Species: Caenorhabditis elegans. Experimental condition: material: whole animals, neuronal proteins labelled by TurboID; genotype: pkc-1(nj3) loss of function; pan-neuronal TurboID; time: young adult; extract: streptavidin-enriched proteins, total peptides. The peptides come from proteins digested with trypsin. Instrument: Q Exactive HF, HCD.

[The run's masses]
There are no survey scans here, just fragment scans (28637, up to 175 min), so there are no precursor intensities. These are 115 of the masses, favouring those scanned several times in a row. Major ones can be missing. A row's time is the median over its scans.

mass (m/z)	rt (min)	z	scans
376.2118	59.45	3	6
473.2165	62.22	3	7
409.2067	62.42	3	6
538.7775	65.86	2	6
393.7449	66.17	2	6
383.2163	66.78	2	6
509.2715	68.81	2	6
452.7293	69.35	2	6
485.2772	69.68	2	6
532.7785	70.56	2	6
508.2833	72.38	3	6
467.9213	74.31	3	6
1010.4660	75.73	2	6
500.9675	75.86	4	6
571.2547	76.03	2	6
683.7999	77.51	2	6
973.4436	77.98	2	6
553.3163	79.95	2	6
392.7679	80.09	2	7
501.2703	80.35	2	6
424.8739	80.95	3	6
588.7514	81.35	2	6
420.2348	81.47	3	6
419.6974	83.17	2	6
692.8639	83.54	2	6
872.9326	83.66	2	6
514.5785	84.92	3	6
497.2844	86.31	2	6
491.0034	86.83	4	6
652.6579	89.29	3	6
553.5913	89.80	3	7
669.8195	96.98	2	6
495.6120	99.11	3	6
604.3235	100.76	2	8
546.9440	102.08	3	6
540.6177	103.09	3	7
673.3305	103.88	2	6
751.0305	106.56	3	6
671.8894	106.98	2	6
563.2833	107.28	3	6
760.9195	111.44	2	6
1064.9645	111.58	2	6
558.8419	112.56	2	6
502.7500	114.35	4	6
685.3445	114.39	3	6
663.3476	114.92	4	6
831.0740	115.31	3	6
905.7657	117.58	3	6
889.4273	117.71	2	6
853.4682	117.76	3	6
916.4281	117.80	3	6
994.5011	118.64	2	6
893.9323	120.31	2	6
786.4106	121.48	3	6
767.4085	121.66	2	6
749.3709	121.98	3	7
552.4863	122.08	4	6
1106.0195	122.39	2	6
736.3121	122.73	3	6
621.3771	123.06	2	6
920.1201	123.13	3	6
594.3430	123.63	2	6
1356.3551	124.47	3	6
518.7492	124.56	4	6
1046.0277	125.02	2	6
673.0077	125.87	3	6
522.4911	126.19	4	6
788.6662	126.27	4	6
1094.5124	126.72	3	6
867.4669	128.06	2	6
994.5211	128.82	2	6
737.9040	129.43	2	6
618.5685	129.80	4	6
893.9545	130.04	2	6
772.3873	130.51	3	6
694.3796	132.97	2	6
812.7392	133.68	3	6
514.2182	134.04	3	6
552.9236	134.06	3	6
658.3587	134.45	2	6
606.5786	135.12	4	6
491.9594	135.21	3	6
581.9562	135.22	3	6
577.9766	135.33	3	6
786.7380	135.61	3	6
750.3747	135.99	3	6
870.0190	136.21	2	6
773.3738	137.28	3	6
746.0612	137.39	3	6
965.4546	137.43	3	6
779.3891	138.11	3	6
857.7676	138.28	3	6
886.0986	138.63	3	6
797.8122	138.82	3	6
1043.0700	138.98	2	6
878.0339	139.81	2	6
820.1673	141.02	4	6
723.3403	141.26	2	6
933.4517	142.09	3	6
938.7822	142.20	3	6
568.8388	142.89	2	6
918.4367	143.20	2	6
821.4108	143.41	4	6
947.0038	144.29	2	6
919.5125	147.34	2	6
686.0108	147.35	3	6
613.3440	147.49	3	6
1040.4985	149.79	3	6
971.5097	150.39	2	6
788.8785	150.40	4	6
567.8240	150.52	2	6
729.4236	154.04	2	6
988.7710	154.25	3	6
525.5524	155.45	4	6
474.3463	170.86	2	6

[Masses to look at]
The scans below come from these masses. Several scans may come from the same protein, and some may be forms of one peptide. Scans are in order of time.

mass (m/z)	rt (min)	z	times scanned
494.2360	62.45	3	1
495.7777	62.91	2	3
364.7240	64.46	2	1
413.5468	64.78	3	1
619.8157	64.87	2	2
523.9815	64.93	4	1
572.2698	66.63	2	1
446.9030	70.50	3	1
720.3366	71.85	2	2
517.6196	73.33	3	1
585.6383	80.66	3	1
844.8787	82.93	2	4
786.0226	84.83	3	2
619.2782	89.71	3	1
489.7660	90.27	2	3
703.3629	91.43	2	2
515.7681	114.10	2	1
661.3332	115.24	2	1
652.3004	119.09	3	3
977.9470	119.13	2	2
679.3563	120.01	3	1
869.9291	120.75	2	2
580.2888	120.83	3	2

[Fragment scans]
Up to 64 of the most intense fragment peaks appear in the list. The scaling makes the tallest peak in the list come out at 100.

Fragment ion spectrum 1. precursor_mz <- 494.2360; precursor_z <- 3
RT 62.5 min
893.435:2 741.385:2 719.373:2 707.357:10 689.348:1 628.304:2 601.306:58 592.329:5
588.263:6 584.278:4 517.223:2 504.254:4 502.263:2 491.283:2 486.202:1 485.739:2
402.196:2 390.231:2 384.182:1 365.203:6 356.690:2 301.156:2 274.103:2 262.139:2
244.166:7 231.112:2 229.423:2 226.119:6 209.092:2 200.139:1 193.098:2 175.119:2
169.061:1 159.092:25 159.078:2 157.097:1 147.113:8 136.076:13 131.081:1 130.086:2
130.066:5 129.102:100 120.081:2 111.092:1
Leading candidate: DKASDAWDTTKDK
P(correct): 99%
Protein: Plant Late Embryo Abundant (LEA) related (lea-1, H2FLL1)
Peaks accounted for: y1-18 129.102, y1-17 130.086, y1 147.113, Imm-W 159.092, b2-18 226.119, y2 262.139, int. ASD 274.103, b4-18 384.182, y3 390.231, b4 402.196, y4 491.283, b5 517.223, b6 588.263, y5 592.329, y6-18 689.348, y6 707.357, y7 893.435

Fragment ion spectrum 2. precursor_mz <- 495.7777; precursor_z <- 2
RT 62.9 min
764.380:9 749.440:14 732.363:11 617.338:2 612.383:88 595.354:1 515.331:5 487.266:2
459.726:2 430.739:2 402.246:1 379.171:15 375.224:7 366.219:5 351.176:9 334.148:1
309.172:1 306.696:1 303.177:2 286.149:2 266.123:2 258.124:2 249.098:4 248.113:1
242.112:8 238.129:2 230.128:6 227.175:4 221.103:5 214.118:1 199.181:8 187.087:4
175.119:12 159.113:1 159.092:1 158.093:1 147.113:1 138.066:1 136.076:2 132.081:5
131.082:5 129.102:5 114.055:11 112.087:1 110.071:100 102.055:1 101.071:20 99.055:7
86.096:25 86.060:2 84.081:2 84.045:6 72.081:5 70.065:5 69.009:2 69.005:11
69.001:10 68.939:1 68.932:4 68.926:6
Leading candidate: [Acetyl]-AQHPLVQR
P(correct): 99%
Protein: Long chain fatty acid elongase 1 (elo-1, G5EEE5)
Peaks accounted for: Imm-P 70.065, Imm-V 72.081, Imm-Q-17 84.045, a1 86.060, Imm-L/I 86.096, Imm-Q 101.071, Imm-H 110.071, Imm-R-17 112.087, b1 114.055, y1-17 158.093, y1 175.119, a2 214.118, int. QH-28 238.129, b2 242.112, int. QH 266.123, y2-17 286.149, y2 303.177, y5^2+ 306.696, a3 351.176, y6^2+ 375.224, b3 379.171, y3 402.246, y7-17^2+ 430.739, precursor-17^2+ 487.266, y4 515.331, y5-17 595.354, y5 612.383, y6 749.440

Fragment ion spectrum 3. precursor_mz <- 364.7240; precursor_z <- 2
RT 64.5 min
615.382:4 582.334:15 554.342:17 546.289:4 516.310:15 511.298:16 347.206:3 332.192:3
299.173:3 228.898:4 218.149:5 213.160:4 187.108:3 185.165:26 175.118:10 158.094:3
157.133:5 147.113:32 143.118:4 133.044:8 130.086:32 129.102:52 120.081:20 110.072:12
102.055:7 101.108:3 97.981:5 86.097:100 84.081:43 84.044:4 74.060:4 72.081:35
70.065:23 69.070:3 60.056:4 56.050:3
Leading candidate: no peptide assigned

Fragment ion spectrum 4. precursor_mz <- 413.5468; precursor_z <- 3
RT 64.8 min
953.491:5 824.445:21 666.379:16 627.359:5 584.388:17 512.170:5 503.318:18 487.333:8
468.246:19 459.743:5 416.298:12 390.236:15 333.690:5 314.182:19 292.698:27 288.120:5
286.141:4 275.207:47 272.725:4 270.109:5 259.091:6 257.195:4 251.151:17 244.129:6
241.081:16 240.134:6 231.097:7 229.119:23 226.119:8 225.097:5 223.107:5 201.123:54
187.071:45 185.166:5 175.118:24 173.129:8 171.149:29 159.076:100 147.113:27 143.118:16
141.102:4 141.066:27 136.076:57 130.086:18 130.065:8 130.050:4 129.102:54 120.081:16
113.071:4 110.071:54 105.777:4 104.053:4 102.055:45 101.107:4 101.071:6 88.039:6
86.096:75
Leading candidate: DAVEGTYIDKK
P(correct): 99%
Protein: Small ribosomal subunit protein uS17 (rps-11, Q20206)
Peaks accounted for: Imm-L/I 86.096, a1 88.039, Imm-K 101.107, Imm-E 102.055, y1-18 129.102, y1-17 130.086, Imm-Y 136.076, y1 147.113, a2 159.076, b2 187.071, int. VE-28 201.123, int. VE 229.119, int. DK 244.129, y2-18 257.195, int. EGT-18 270.109, y2 275.207, b3 286.141, int. EGT 288.120, y5^2+ 333.690, y3 390.236, y8-18^2+ 468.246, y4 503.318, y5 666.379, y7 824.445, y8 953.491

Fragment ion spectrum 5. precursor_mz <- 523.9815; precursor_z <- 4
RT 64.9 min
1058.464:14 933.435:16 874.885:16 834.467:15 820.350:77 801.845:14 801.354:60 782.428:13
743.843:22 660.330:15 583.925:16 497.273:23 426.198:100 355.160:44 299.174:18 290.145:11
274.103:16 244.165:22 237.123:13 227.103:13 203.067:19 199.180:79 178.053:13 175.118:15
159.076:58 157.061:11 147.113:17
Leading candidate: ASDAFDSAKEHGEDAQESAK
P(correct): 90%
Protein: Plant Late Embryo Abundant (LEA) related (lea-1, H2FLL1)
Peaks accounted for: y1 147.113, b2 159.076, b3 274.103, y14^2+ 743.843, y15^2+ 801.354, y16^2+ 874.885

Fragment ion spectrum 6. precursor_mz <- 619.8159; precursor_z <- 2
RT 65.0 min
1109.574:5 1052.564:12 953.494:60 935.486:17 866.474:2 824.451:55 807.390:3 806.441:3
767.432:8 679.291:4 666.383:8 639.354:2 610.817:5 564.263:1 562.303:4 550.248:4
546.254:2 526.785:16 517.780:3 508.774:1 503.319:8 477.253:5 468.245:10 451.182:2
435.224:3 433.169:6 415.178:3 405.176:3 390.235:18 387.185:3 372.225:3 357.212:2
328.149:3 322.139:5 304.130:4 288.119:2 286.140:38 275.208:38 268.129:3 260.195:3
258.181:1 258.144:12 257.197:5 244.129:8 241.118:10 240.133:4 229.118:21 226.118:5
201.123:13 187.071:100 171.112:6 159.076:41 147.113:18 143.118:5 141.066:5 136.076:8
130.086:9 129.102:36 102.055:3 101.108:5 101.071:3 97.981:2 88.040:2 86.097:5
The same neutral mass as scan 4, in a different charge state and at about the same time. The peaks in common include that scan's b3, y1, y2, y3, y4, y5, y7 and y8.
Leading candidate: DAVEGTYIDKK
P(correct): 99%
Protein: Small ribosomal subunit protein uS17 (rps-11, Q20206)
Peaks accounted for: Imm-L/I 86.097, a1 88.040, Imm-K 101.108, Imm-E 102.055, y1-18 129.102, y1-17 130.086, Imm-Y 136.076, int. AV-28 143.118, y1 147.113, a2 159.076, int. AV 171.112, b2 187.071, int. VE-28 201.123, int. VE 229.118, int. DK 244.129, y2-18 257.197, a3 258.144, y2-17 258.181, b3-18 268.129, y2 275.208, b3 286.140, int. EGT 288.119, int. GTY-18 304.130, int. GTY 322.139, int. IDK 357.212, y3-18 372.225, int. VEGT 387.185, y3 390.235, int. GTYI 435.224, int. EGTY 451.182, y8-18^2+ 468.245, y8^2+ 477.253, y4 503.319, y9-18^2+ 517.780, y9^2+ 526.785, y10^2+ 562.303, precursor-18^2+ 610.817, y5 666.383, y6 767.432, y7-18 806.441, y7 824.451, y8-18 935.486, y8 953.494, y9 1052.564

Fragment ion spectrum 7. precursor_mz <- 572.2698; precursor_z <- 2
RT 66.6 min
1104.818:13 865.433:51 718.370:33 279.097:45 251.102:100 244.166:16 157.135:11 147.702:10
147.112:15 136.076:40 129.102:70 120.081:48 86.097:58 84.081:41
Leading candidate: DYFEQAKDK
P(correct): 90%
Protein: Plant Late Embryo Abundant (LEA) related (lea-1, H2FLL1)
Peaks accounted for: Imm-K-17 84.081, Imm-F 120.081, y1-18 129.102, Imm-Y 136.076, y1 147.112, a2 251.102, b2 279.097, y6 718.370, y7 865.433

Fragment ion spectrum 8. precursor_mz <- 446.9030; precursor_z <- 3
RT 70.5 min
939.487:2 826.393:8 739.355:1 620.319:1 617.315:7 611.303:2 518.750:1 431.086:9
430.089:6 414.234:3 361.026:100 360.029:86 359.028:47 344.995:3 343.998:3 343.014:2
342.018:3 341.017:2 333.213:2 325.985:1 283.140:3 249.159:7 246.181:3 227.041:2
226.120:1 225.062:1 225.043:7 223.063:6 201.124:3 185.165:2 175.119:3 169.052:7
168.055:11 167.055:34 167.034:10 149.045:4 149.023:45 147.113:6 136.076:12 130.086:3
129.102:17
Leading candidate: VGDKISGAYDSVK
P(correct): 90%
Protein: Plant Late Embryo Abundant (LEA) related (lea-1, H2FLL1)
Peaks accounted for: a2 129.102, y1-17 130.086, Imm-Y 136.076, y1 147.113, y2 246.181, y3 333.213, y5 611.303, y12^2+ 620.319, y7 739.355, y8 826.393

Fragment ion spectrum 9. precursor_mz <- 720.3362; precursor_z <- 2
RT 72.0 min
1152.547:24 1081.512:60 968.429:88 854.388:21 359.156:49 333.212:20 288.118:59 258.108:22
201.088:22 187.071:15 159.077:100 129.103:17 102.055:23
Leading candidate: TGEALNDNYESVK
P(correct): 99%
Protein: Plant Late Embryo Abundant (LEA) related (lea-1, H2FLL1)
Peaks accounted for: Imm-E 102.055, y1-18 129.103, b2 159.077, int. GE 187.071, int. EA 201.088, int. GEA 258.108, b3 288.118, y3 333.212, b4 359.156, y7 854.388, y8 968.429, y9 1081.512, y10 1152.547

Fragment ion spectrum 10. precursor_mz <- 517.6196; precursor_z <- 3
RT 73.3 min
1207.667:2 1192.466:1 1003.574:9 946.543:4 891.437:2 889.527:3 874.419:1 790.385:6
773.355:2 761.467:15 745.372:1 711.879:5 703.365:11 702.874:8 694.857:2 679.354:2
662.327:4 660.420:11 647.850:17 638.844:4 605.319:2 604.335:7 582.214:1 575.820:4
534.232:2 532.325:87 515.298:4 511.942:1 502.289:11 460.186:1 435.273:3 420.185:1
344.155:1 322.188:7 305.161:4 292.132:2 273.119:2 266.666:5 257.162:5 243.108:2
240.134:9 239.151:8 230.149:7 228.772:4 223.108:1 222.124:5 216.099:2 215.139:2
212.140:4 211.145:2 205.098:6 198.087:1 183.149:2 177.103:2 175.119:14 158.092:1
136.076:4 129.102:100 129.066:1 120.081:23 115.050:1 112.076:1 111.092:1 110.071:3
Leading candidate: KQSGFGGQTKPIFR
P(correct): 99%
Protein: Large ribosomal subunit protein eL42 (rpl-36A, P48166)
Peaks accounted for: int. GG 115.050, b2-18^2+ 120.081, y1-17 158.092, y1 175.119, int. GF-28 177.103, int. PI-28 183.149, int. QS-18 198.087, int. GF 205.098, int. PI 211.145, int. TK-18 212.140, int. QS 216.099, int. TK 230.149, b2-18 239.151, b2-17 240.134, int. GGQ 243.108, b2 257.162, y4^2+ 266.666, int. QSG 273.119, int. SGF 292.132, y2-17 305.161, y2 322.188, int. GGQT 344.155, int. QSGF 420.185, y3 435.273, y9^2+ 502.289, precursor-17^3+ 511.942, y4-17 515.298, y4 532.325, y10^2+ 575.820, y11^2+ 604.335, y12-18^2+ 638.844, y12^2+ 647.850, y5 660.420, b7 662.327, y13-18^2+ 702.874, y13-17^2+ 703.365, y13^2+ 711.879, y6 761.467, b8-17 773.355, b8 790.385, y7 889.527, b9 891.437, y8 946.543, y9 1003.574, y11 1207.667

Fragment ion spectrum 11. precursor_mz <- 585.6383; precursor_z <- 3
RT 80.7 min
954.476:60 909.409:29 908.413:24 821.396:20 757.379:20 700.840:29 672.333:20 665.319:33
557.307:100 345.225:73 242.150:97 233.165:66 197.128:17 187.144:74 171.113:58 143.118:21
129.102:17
Leading candidate: IGALADVNNSKDPDGLR
P(correct): 90%
Protein: Protein mago nashi homolog (mag-1, P49029)
Peaks accounted for: a2 143.118, b2 171.113, b3 242.150, y3 345.225, y5 557.307, y12^2+ 665.319, y6 672.333, y13^2+ 700.840, y14^2+ 757.379

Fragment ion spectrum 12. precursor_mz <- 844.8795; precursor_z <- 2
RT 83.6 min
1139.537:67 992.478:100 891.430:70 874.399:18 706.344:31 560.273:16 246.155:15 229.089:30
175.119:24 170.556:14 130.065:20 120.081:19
Leading candidate: FSADEFTGQSGSSAAAR
P(correct): 90%
Protein: Histone-lysine N-methyltransferase set-26 (set-26, Q9U263) (or a close relative)
Peaks accounted for: Imm-F 120.081, y1 175.119, y2 246.155, y8 706.344, y10-17 874.399, y10 891.430, y11 992.478, y12 1139.537

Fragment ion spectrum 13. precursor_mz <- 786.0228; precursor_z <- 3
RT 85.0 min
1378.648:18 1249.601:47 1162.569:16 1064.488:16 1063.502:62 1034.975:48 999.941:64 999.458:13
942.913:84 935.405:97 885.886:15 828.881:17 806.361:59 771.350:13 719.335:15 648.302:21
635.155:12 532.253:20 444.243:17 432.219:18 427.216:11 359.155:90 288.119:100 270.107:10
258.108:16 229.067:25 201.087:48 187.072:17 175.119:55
Against scan 9, this peptide measures about 916.39 Da heavier. The peaks in common include that scan's b3 and b4. Shifted by that mass: scan 9's y3 to 1249.601 (y12 here).
Leading candidate: TGEALNDNYESVKESASEAADR
P(correct): 99%
Protein: Plant Late Embryo Abundant (LEA) related (lea-1, H2FLL1)
Peaks accounted for: y1 175.119, int. GE 187.072, int. EA 201.087, int. GEA 258.108, b3-18 270.107, b3 288.119, b4 359.155, y4 432.219, int. ESVK 444.243, y10^2+ 532.253, y6 648.302, y7 719.335, y14^2+ 771.350, y8 806.361, y16^2+ 885.886, y9 935.405, y17^2+ 942.913, y18^2+ 999.458, y19^2+ 1034.975, y10 1063.502, y11 1162.569, y12 1249.601, y13 1378.648

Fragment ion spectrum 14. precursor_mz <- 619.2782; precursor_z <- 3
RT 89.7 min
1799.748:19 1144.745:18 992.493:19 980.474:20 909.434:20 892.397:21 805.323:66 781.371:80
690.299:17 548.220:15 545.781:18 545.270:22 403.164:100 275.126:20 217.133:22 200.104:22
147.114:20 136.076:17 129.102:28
Leading candidate: HHASDAADAAQDAFDSVK
P(correct): 90%
Protein: Plant Late Embryo Abundant (LEA) related (lea-1, H2FLL1)
Peaks accounted for: y1-18 129.102, y1 147.114, int. AQ 200.104, b2 275.126, b8^2+ 403.164, b5 548.220, b7 690.299, y7 781.371, b8 805.323, y8-17 892.397, y8 909.434, y9 980.474

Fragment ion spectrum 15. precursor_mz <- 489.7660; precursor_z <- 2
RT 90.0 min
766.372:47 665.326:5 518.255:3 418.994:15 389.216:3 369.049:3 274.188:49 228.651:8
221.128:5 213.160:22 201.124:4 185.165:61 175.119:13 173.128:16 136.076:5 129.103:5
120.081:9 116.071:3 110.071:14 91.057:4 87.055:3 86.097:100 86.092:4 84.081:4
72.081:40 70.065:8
Leading candidate: VITFEDVR
P(correct): 99%
Protein: Probable medium-chain specific acyl-CoA dehydrogenase 10, mitochondrial (acdh-10, Q22347)
Peaks accounted for: Imm-V 72.081, Imm-L/I 86.097, Imm-F 120.081, y1 175.119, a2 185.165, b2 213.160, y2 274.188, y3 389.216, y4 518.255, y5 665.326, y6 766.372

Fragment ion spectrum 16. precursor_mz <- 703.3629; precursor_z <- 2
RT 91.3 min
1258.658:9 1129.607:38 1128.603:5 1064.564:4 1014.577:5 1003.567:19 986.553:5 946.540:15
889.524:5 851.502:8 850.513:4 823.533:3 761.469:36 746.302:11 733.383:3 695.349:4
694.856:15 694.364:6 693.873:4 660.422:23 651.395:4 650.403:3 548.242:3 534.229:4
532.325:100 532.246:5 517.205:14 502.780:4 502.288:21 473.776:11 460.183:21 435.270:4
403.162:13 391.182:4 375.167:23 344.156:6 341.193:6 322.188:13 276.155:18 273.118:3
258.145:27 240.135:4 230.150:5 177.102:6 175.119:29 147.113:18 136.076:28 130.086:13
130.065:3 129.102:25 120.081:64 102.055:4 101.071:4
Against scan 10, this peptide measures about 145.13 Da lighter. Recurring here: scan 10's y3, y4, y5, y6, y7, y8, y9 and y9^2+. Moved by the same mass: that scan's b7 to 517.205 (b6 here), b9 to 746.302 (b8 here).
Leading candidate: [Gln->pyro-Glu]-QSGFGGQTKPIFR
P(correct): 99%
Protein: Large ribosomal subunit protein eL42 (rpl-36A, P48166)
Peaks accounted for: Imm-Q 101.071, Imm-F 120.081, y1 175.119, int. TK 230.150, y2 322.188, int. GGQT 344.156, a4 375.167, b4 403.162, y3 435.270, b5 460.183, y8^2+ 473.776, y9^2+ 502.288, b6 517.205, y4 532.325, y5 660.422, precursor-18^2+ 694.364, precursor-17^2+ 694.856, b8 746.302, y6 761.469, y7 889.524, y8 946.540, y9-17 986.553, y9 1003.567

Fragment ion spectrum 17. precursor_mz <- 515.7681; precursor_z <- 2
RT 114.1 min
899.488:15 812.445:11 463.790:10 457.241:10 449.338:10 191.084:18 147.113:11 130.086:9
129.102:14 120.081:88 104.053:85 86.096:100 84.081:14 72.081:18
Leading candidate: MSLIEFYK
P(correct): 99%
Protein: Putative actin-binding protein UNC-115 (unc-115, O77133)
Peaks accounted for: Imm-K-17 84.081, Imm-L/I 86.096, Imm-M 104.053, Imm-F 120.081, y1-18 129.102, y1-17 130.086, y1 147.113, a2 191.084, y3 457.241, y6 812.445, y7 899.488

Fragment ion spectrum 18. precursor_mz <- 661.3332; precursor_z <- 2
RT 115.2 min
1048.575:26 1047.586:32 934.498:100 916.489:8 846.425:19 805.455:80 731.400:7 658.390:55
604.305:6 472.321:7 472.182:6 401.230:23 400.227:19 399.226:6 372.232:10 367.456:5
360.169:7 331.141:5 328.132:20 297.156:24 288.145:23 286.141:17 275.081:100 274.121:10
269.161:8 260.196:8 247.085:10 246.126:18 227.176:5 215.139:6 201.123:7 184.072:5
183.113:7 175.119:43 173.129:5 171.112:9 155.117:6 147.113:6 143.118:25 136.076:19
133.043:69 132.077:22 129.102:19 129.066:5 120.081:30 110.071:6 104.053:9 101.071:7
Leading candidate: GGC[Carbamidomethyl]IEFGEALLR
P(correct): 99%
Protein: GRAM domain-containing protein (C18B2.4, Q18075)
Peaks accounted for: Imm-F 120.081, Imm-C(cam) 133.043, y1 175.119, int. LL 227.176, int. C[Carbamidomethyl]I-28 246.126, a3 247.085, int. C[Carbamidomethyl]I 274.121, b3 275.081, int. GC[Carbamidomethyl]I 331.141, y4 472.321, y10^2+ 604.305, y6 658.390, y7 805.455, y8-18 916.489, y8 934.498, y9 1047.586

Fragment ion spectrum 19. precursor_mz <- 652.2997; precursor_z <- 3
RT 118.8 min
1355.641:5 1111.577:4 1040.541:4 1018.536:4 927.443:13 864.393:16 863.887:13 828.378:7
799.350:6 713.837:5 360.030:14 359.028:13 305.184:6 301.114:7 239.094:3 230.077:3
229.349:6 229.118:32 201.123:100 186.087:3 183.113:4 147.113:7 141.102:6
Leading candidate: DLANDAEDAIKDTYDSAK
P(correct): 99%
Protein: Plant Late Embryo Abundant (LEA) related (lea-1, H2FLL1)
Peaks accounted for: y1 147.113, int. AN 186.087, a2 201.123, b2 229.118, int. ND 230.077, int. AND 301.114, y3 305.184, y13^2+ 713.837, y7 799.350, y15^2+ 828.378, y16^2+ 863.887, y16^2+ 13C 864.393, y8 927.443, y9 1040.541, y10 1111.577, y12 1355.641

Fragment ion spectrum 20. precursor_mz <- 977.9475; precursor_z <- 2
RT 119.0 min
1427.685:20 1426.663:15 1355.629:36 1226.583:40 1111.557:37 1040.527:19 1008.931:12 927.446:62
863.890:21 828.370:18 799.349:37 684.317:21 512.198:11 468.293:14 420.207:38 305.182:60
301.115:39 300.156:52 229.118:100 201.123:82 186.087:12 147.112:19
Same neutral mass as scan 19, at another charge and at about the same time. Recurring here: scan 19's y3, y7, y8, y9, y10, y12, y15^2+ and y16^2+.
Leading candidate: DLANDAEDAIKDTYDSAK
P(correct): 99%
Protein: Plant Late Embryo Abundant (LEA) related (lea-1, H2FLL1)
Peaks accounted for: y1 147.112, int. AN 186.087, a2 201.123, b2 229.118, b3 300.156, int. AND 301.115, y3 305.182, y4 420.207, b5-17 512.198, y6 684.317, y7 799.349, y15^2+ 828.370, y16^2+ 863.890, y8 927.446, y9 1040.527, y10 1111.557, y11 1226.583, y12 1355.629, y13 1426.663

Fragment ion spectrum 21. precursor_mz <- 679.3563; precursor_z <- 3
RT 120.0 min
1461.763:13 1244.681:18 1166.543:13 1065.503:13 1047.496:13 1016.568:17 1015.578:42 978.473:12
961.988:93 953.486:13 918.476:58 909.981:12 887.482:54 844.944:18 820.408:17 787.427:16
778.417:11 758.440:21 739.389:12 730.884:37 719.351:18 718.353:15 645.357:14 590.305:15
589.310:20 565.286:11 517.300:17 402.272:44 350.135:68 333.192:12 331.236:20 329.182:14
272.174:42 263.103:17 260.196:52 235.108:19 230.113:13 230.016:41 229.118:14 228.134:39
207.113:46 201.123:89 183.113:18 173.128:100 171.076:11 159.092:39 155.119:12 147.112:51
Leading candidate: ISFDLSETQKEIQDAALK
P(correct): 99%
Protein: Probable medium-chain specific acyl-CoA dehydrogenase 10, mitochondrial (acdh-10, Q22347)
Peaks accounted for: y1 147.112, a2 173.128, b2-18 183.113, b2 201.123, int. SF-28 207.113, int. DL 229.118, int. TQ 230.113, int. SF 235.108, y2 260.196, int. FD 263.103, y3 331.236, int. SFD 350.135, y4 402.272, y5 517.300, y6 645.357, y13^2+ 730.884, y7 758.440, y14-18^2+ 778.417, y14^2+ 787.427, y15^2+ 844.944, y8 887.482, y16^2+ 918.476, y17-17^2+ 953.486, y17^2+ 961.988, y9 1015.578, y11 1244.681

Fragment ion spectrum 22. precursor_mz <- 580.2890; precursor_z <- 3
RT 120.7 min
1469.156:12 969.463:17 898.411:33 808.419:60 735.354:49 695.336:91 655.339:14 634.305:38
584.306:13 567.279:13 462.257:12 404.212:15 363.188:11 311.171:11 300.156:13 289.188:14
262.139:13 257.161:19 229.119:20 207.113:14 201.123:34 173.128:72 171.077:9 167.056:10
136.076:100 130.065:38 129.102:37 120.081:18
Leading candidate: SLTSDAGDAILGAYDAAK
P(correct): 90%
Protein: Plant Late Embryo Abundant (LEA) related (lea-1, H2FLL1)
Peaks accounted for: y1-18 129.102, Imm-Y 136.076, a2 173.128, b2 201.123, y3 289.188, int. DAI 300.156, y4 404.212, y5 567.279, y7 695.336, y8 808.419
Probably co-isolated: AGGVVEAAIAYTGDVTDK, charge 3, m/z 579.63; its peaks: y2 262.139, y3 363.188, y4 462.257, b7 584.306, y6 634.305, b8 655.339, y7 735.354, y8 898.411

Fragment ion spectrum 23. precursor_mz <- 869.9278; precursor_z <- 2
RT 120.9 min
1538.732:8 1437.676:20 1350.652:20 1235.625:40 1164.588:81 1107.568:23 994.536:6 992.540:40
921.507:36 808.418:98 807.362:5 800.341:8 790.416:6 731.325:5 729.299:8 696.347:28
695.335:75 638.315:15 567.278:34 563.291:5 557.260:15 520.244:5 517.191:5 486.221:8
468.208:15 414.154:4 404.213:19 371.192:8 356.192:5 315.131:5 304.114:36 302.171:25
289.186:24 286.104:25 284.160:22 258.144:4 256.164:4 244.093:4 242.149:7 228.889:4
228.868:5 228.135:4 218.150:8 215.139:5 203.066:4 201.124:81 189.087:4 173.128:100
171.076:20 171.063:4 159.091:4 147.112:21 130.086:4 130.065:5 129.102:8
The same neutral mass as scan 22, at another charge and at about the same time. The peaks in common include scan 22's b2, y3, y4, y5, y7 and y8.
Leading candidate: SLTSDAGDAILGAYDAAK
P(correct): 99%
Protein: Plant Late Embryo Abundant (LEA) related (lea-1, H2FLL1)
Peaks accounted for: y1-18 129.102, y1-17 130.086, y1 147.112, int. TS-18 171.076, a2 173.128, int. TS 189.087, b2 201.124, int. SD 203.066, int. LT 215.139, y2 218.150, int. LGA 242.149, int. DAG 244.093, b3-18 284.160, int. TSD-18 286.104, y3 289.186, b3 302.171, int. TSD 304.114, int. AGDA 315.131, b4-18 371.192, y4 404.213, b5-18 486.221, b6-18 557.260, y5 567.278, y6 638.315, y7 695.335, b8-18 729.299, y8-18 790.416, b9-18 800.341, y8 808.418, y9 921.507, y10 992.540, y11 1107.568, y12 1164.588, y13 1235.625, y14 1350.652, y15 1437.676, y16 1538.732

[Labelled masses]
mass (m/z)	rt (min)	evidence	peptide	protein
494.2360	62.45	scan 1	DKASDAWDTTKDK	lea-1
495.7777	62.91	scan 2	[Acetyl]-AQHPLVQR	elo-1
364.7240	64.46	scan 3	not assigned	-
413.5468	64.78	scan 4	DAVEGTYIDKK	rps-11
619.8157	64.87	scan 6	DAVEGTYIDKK	rps-11
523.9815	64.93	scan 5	ASDAFDSAKEHGEDAQESAK	lea-1
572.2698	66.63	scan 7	DYFEQAKDK	lea-1
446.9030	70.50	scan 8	VGDKISGAYDSVK	lea-1
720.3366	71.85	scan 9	TGEALNDNYESVK	lea-1
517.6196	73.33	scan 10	KQSGFGGQTKPIFR	rpl-36A
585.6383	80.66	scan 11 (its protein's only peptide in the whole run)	IGALADVNNSKDPDGLR	mag-1 (rests on one peptide)
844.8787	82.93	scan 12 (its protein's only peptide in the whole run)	FSADEFTGQSGSSAAAR	set-26 (or a close relative) (rests on one peptide)
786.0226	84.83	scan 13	TGEALNDNYESVKESASEAADR	lea-1
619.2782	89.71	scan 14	HHASDAADAAQDAFDSVK	lea-1
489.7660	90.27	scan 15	VITFEDVR	acdh-10
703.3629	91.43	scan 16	[Gln->pyro-Glu]-QSGFGGQTKPIFR	rpl-36A
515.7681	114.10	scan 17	MSLIEFYK	unc-115
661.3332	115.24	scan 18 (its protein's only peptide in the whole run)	GGC[Carbamidomethyl]IEFGEALLR	C18B2.4 (rests on one peptide)
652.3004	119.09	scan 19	DLANDAEDAIKDTYDSAK	lea-1
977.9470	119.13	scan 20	DLANDAEDAIKDTYDSAK	lea-1
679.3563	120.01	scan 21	ISFDLSETQKEIQDAALK	acdh-10
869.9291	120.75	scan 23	SLTSDAGDAILGAYDAAK	lea-1
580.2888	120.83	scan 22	SLTSDAGDAILGAYDAAK	lea-1

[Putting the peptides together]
- Scans 1, 5, 7, 8, 9, 13, 14, 19, 20, 22 and 23: 9 peptides of Plant Late Embryo Abundant (LEA) related (lea-1, H2FLL1). These scans cover residues 205-226, 347-359, 451-463, 819-836, 899-916, 990-1007, 1010-1029 and 1088-1096 of its 1397 residues.
- Scans 10 and 16: 2 peptides of Large ribosomal subunit protein eL42 (rpl-36A, P48166). These scans cover residues 45-58 of its 105 residues.
- Scans 15 and 21: 2 peptides of Probable medium-chain specific acyl-CoA dehydrogenase 10, mitochondrial (acdh-10, Q22347). These scans cover residues 27-44 and 239-246 of its 417 residues.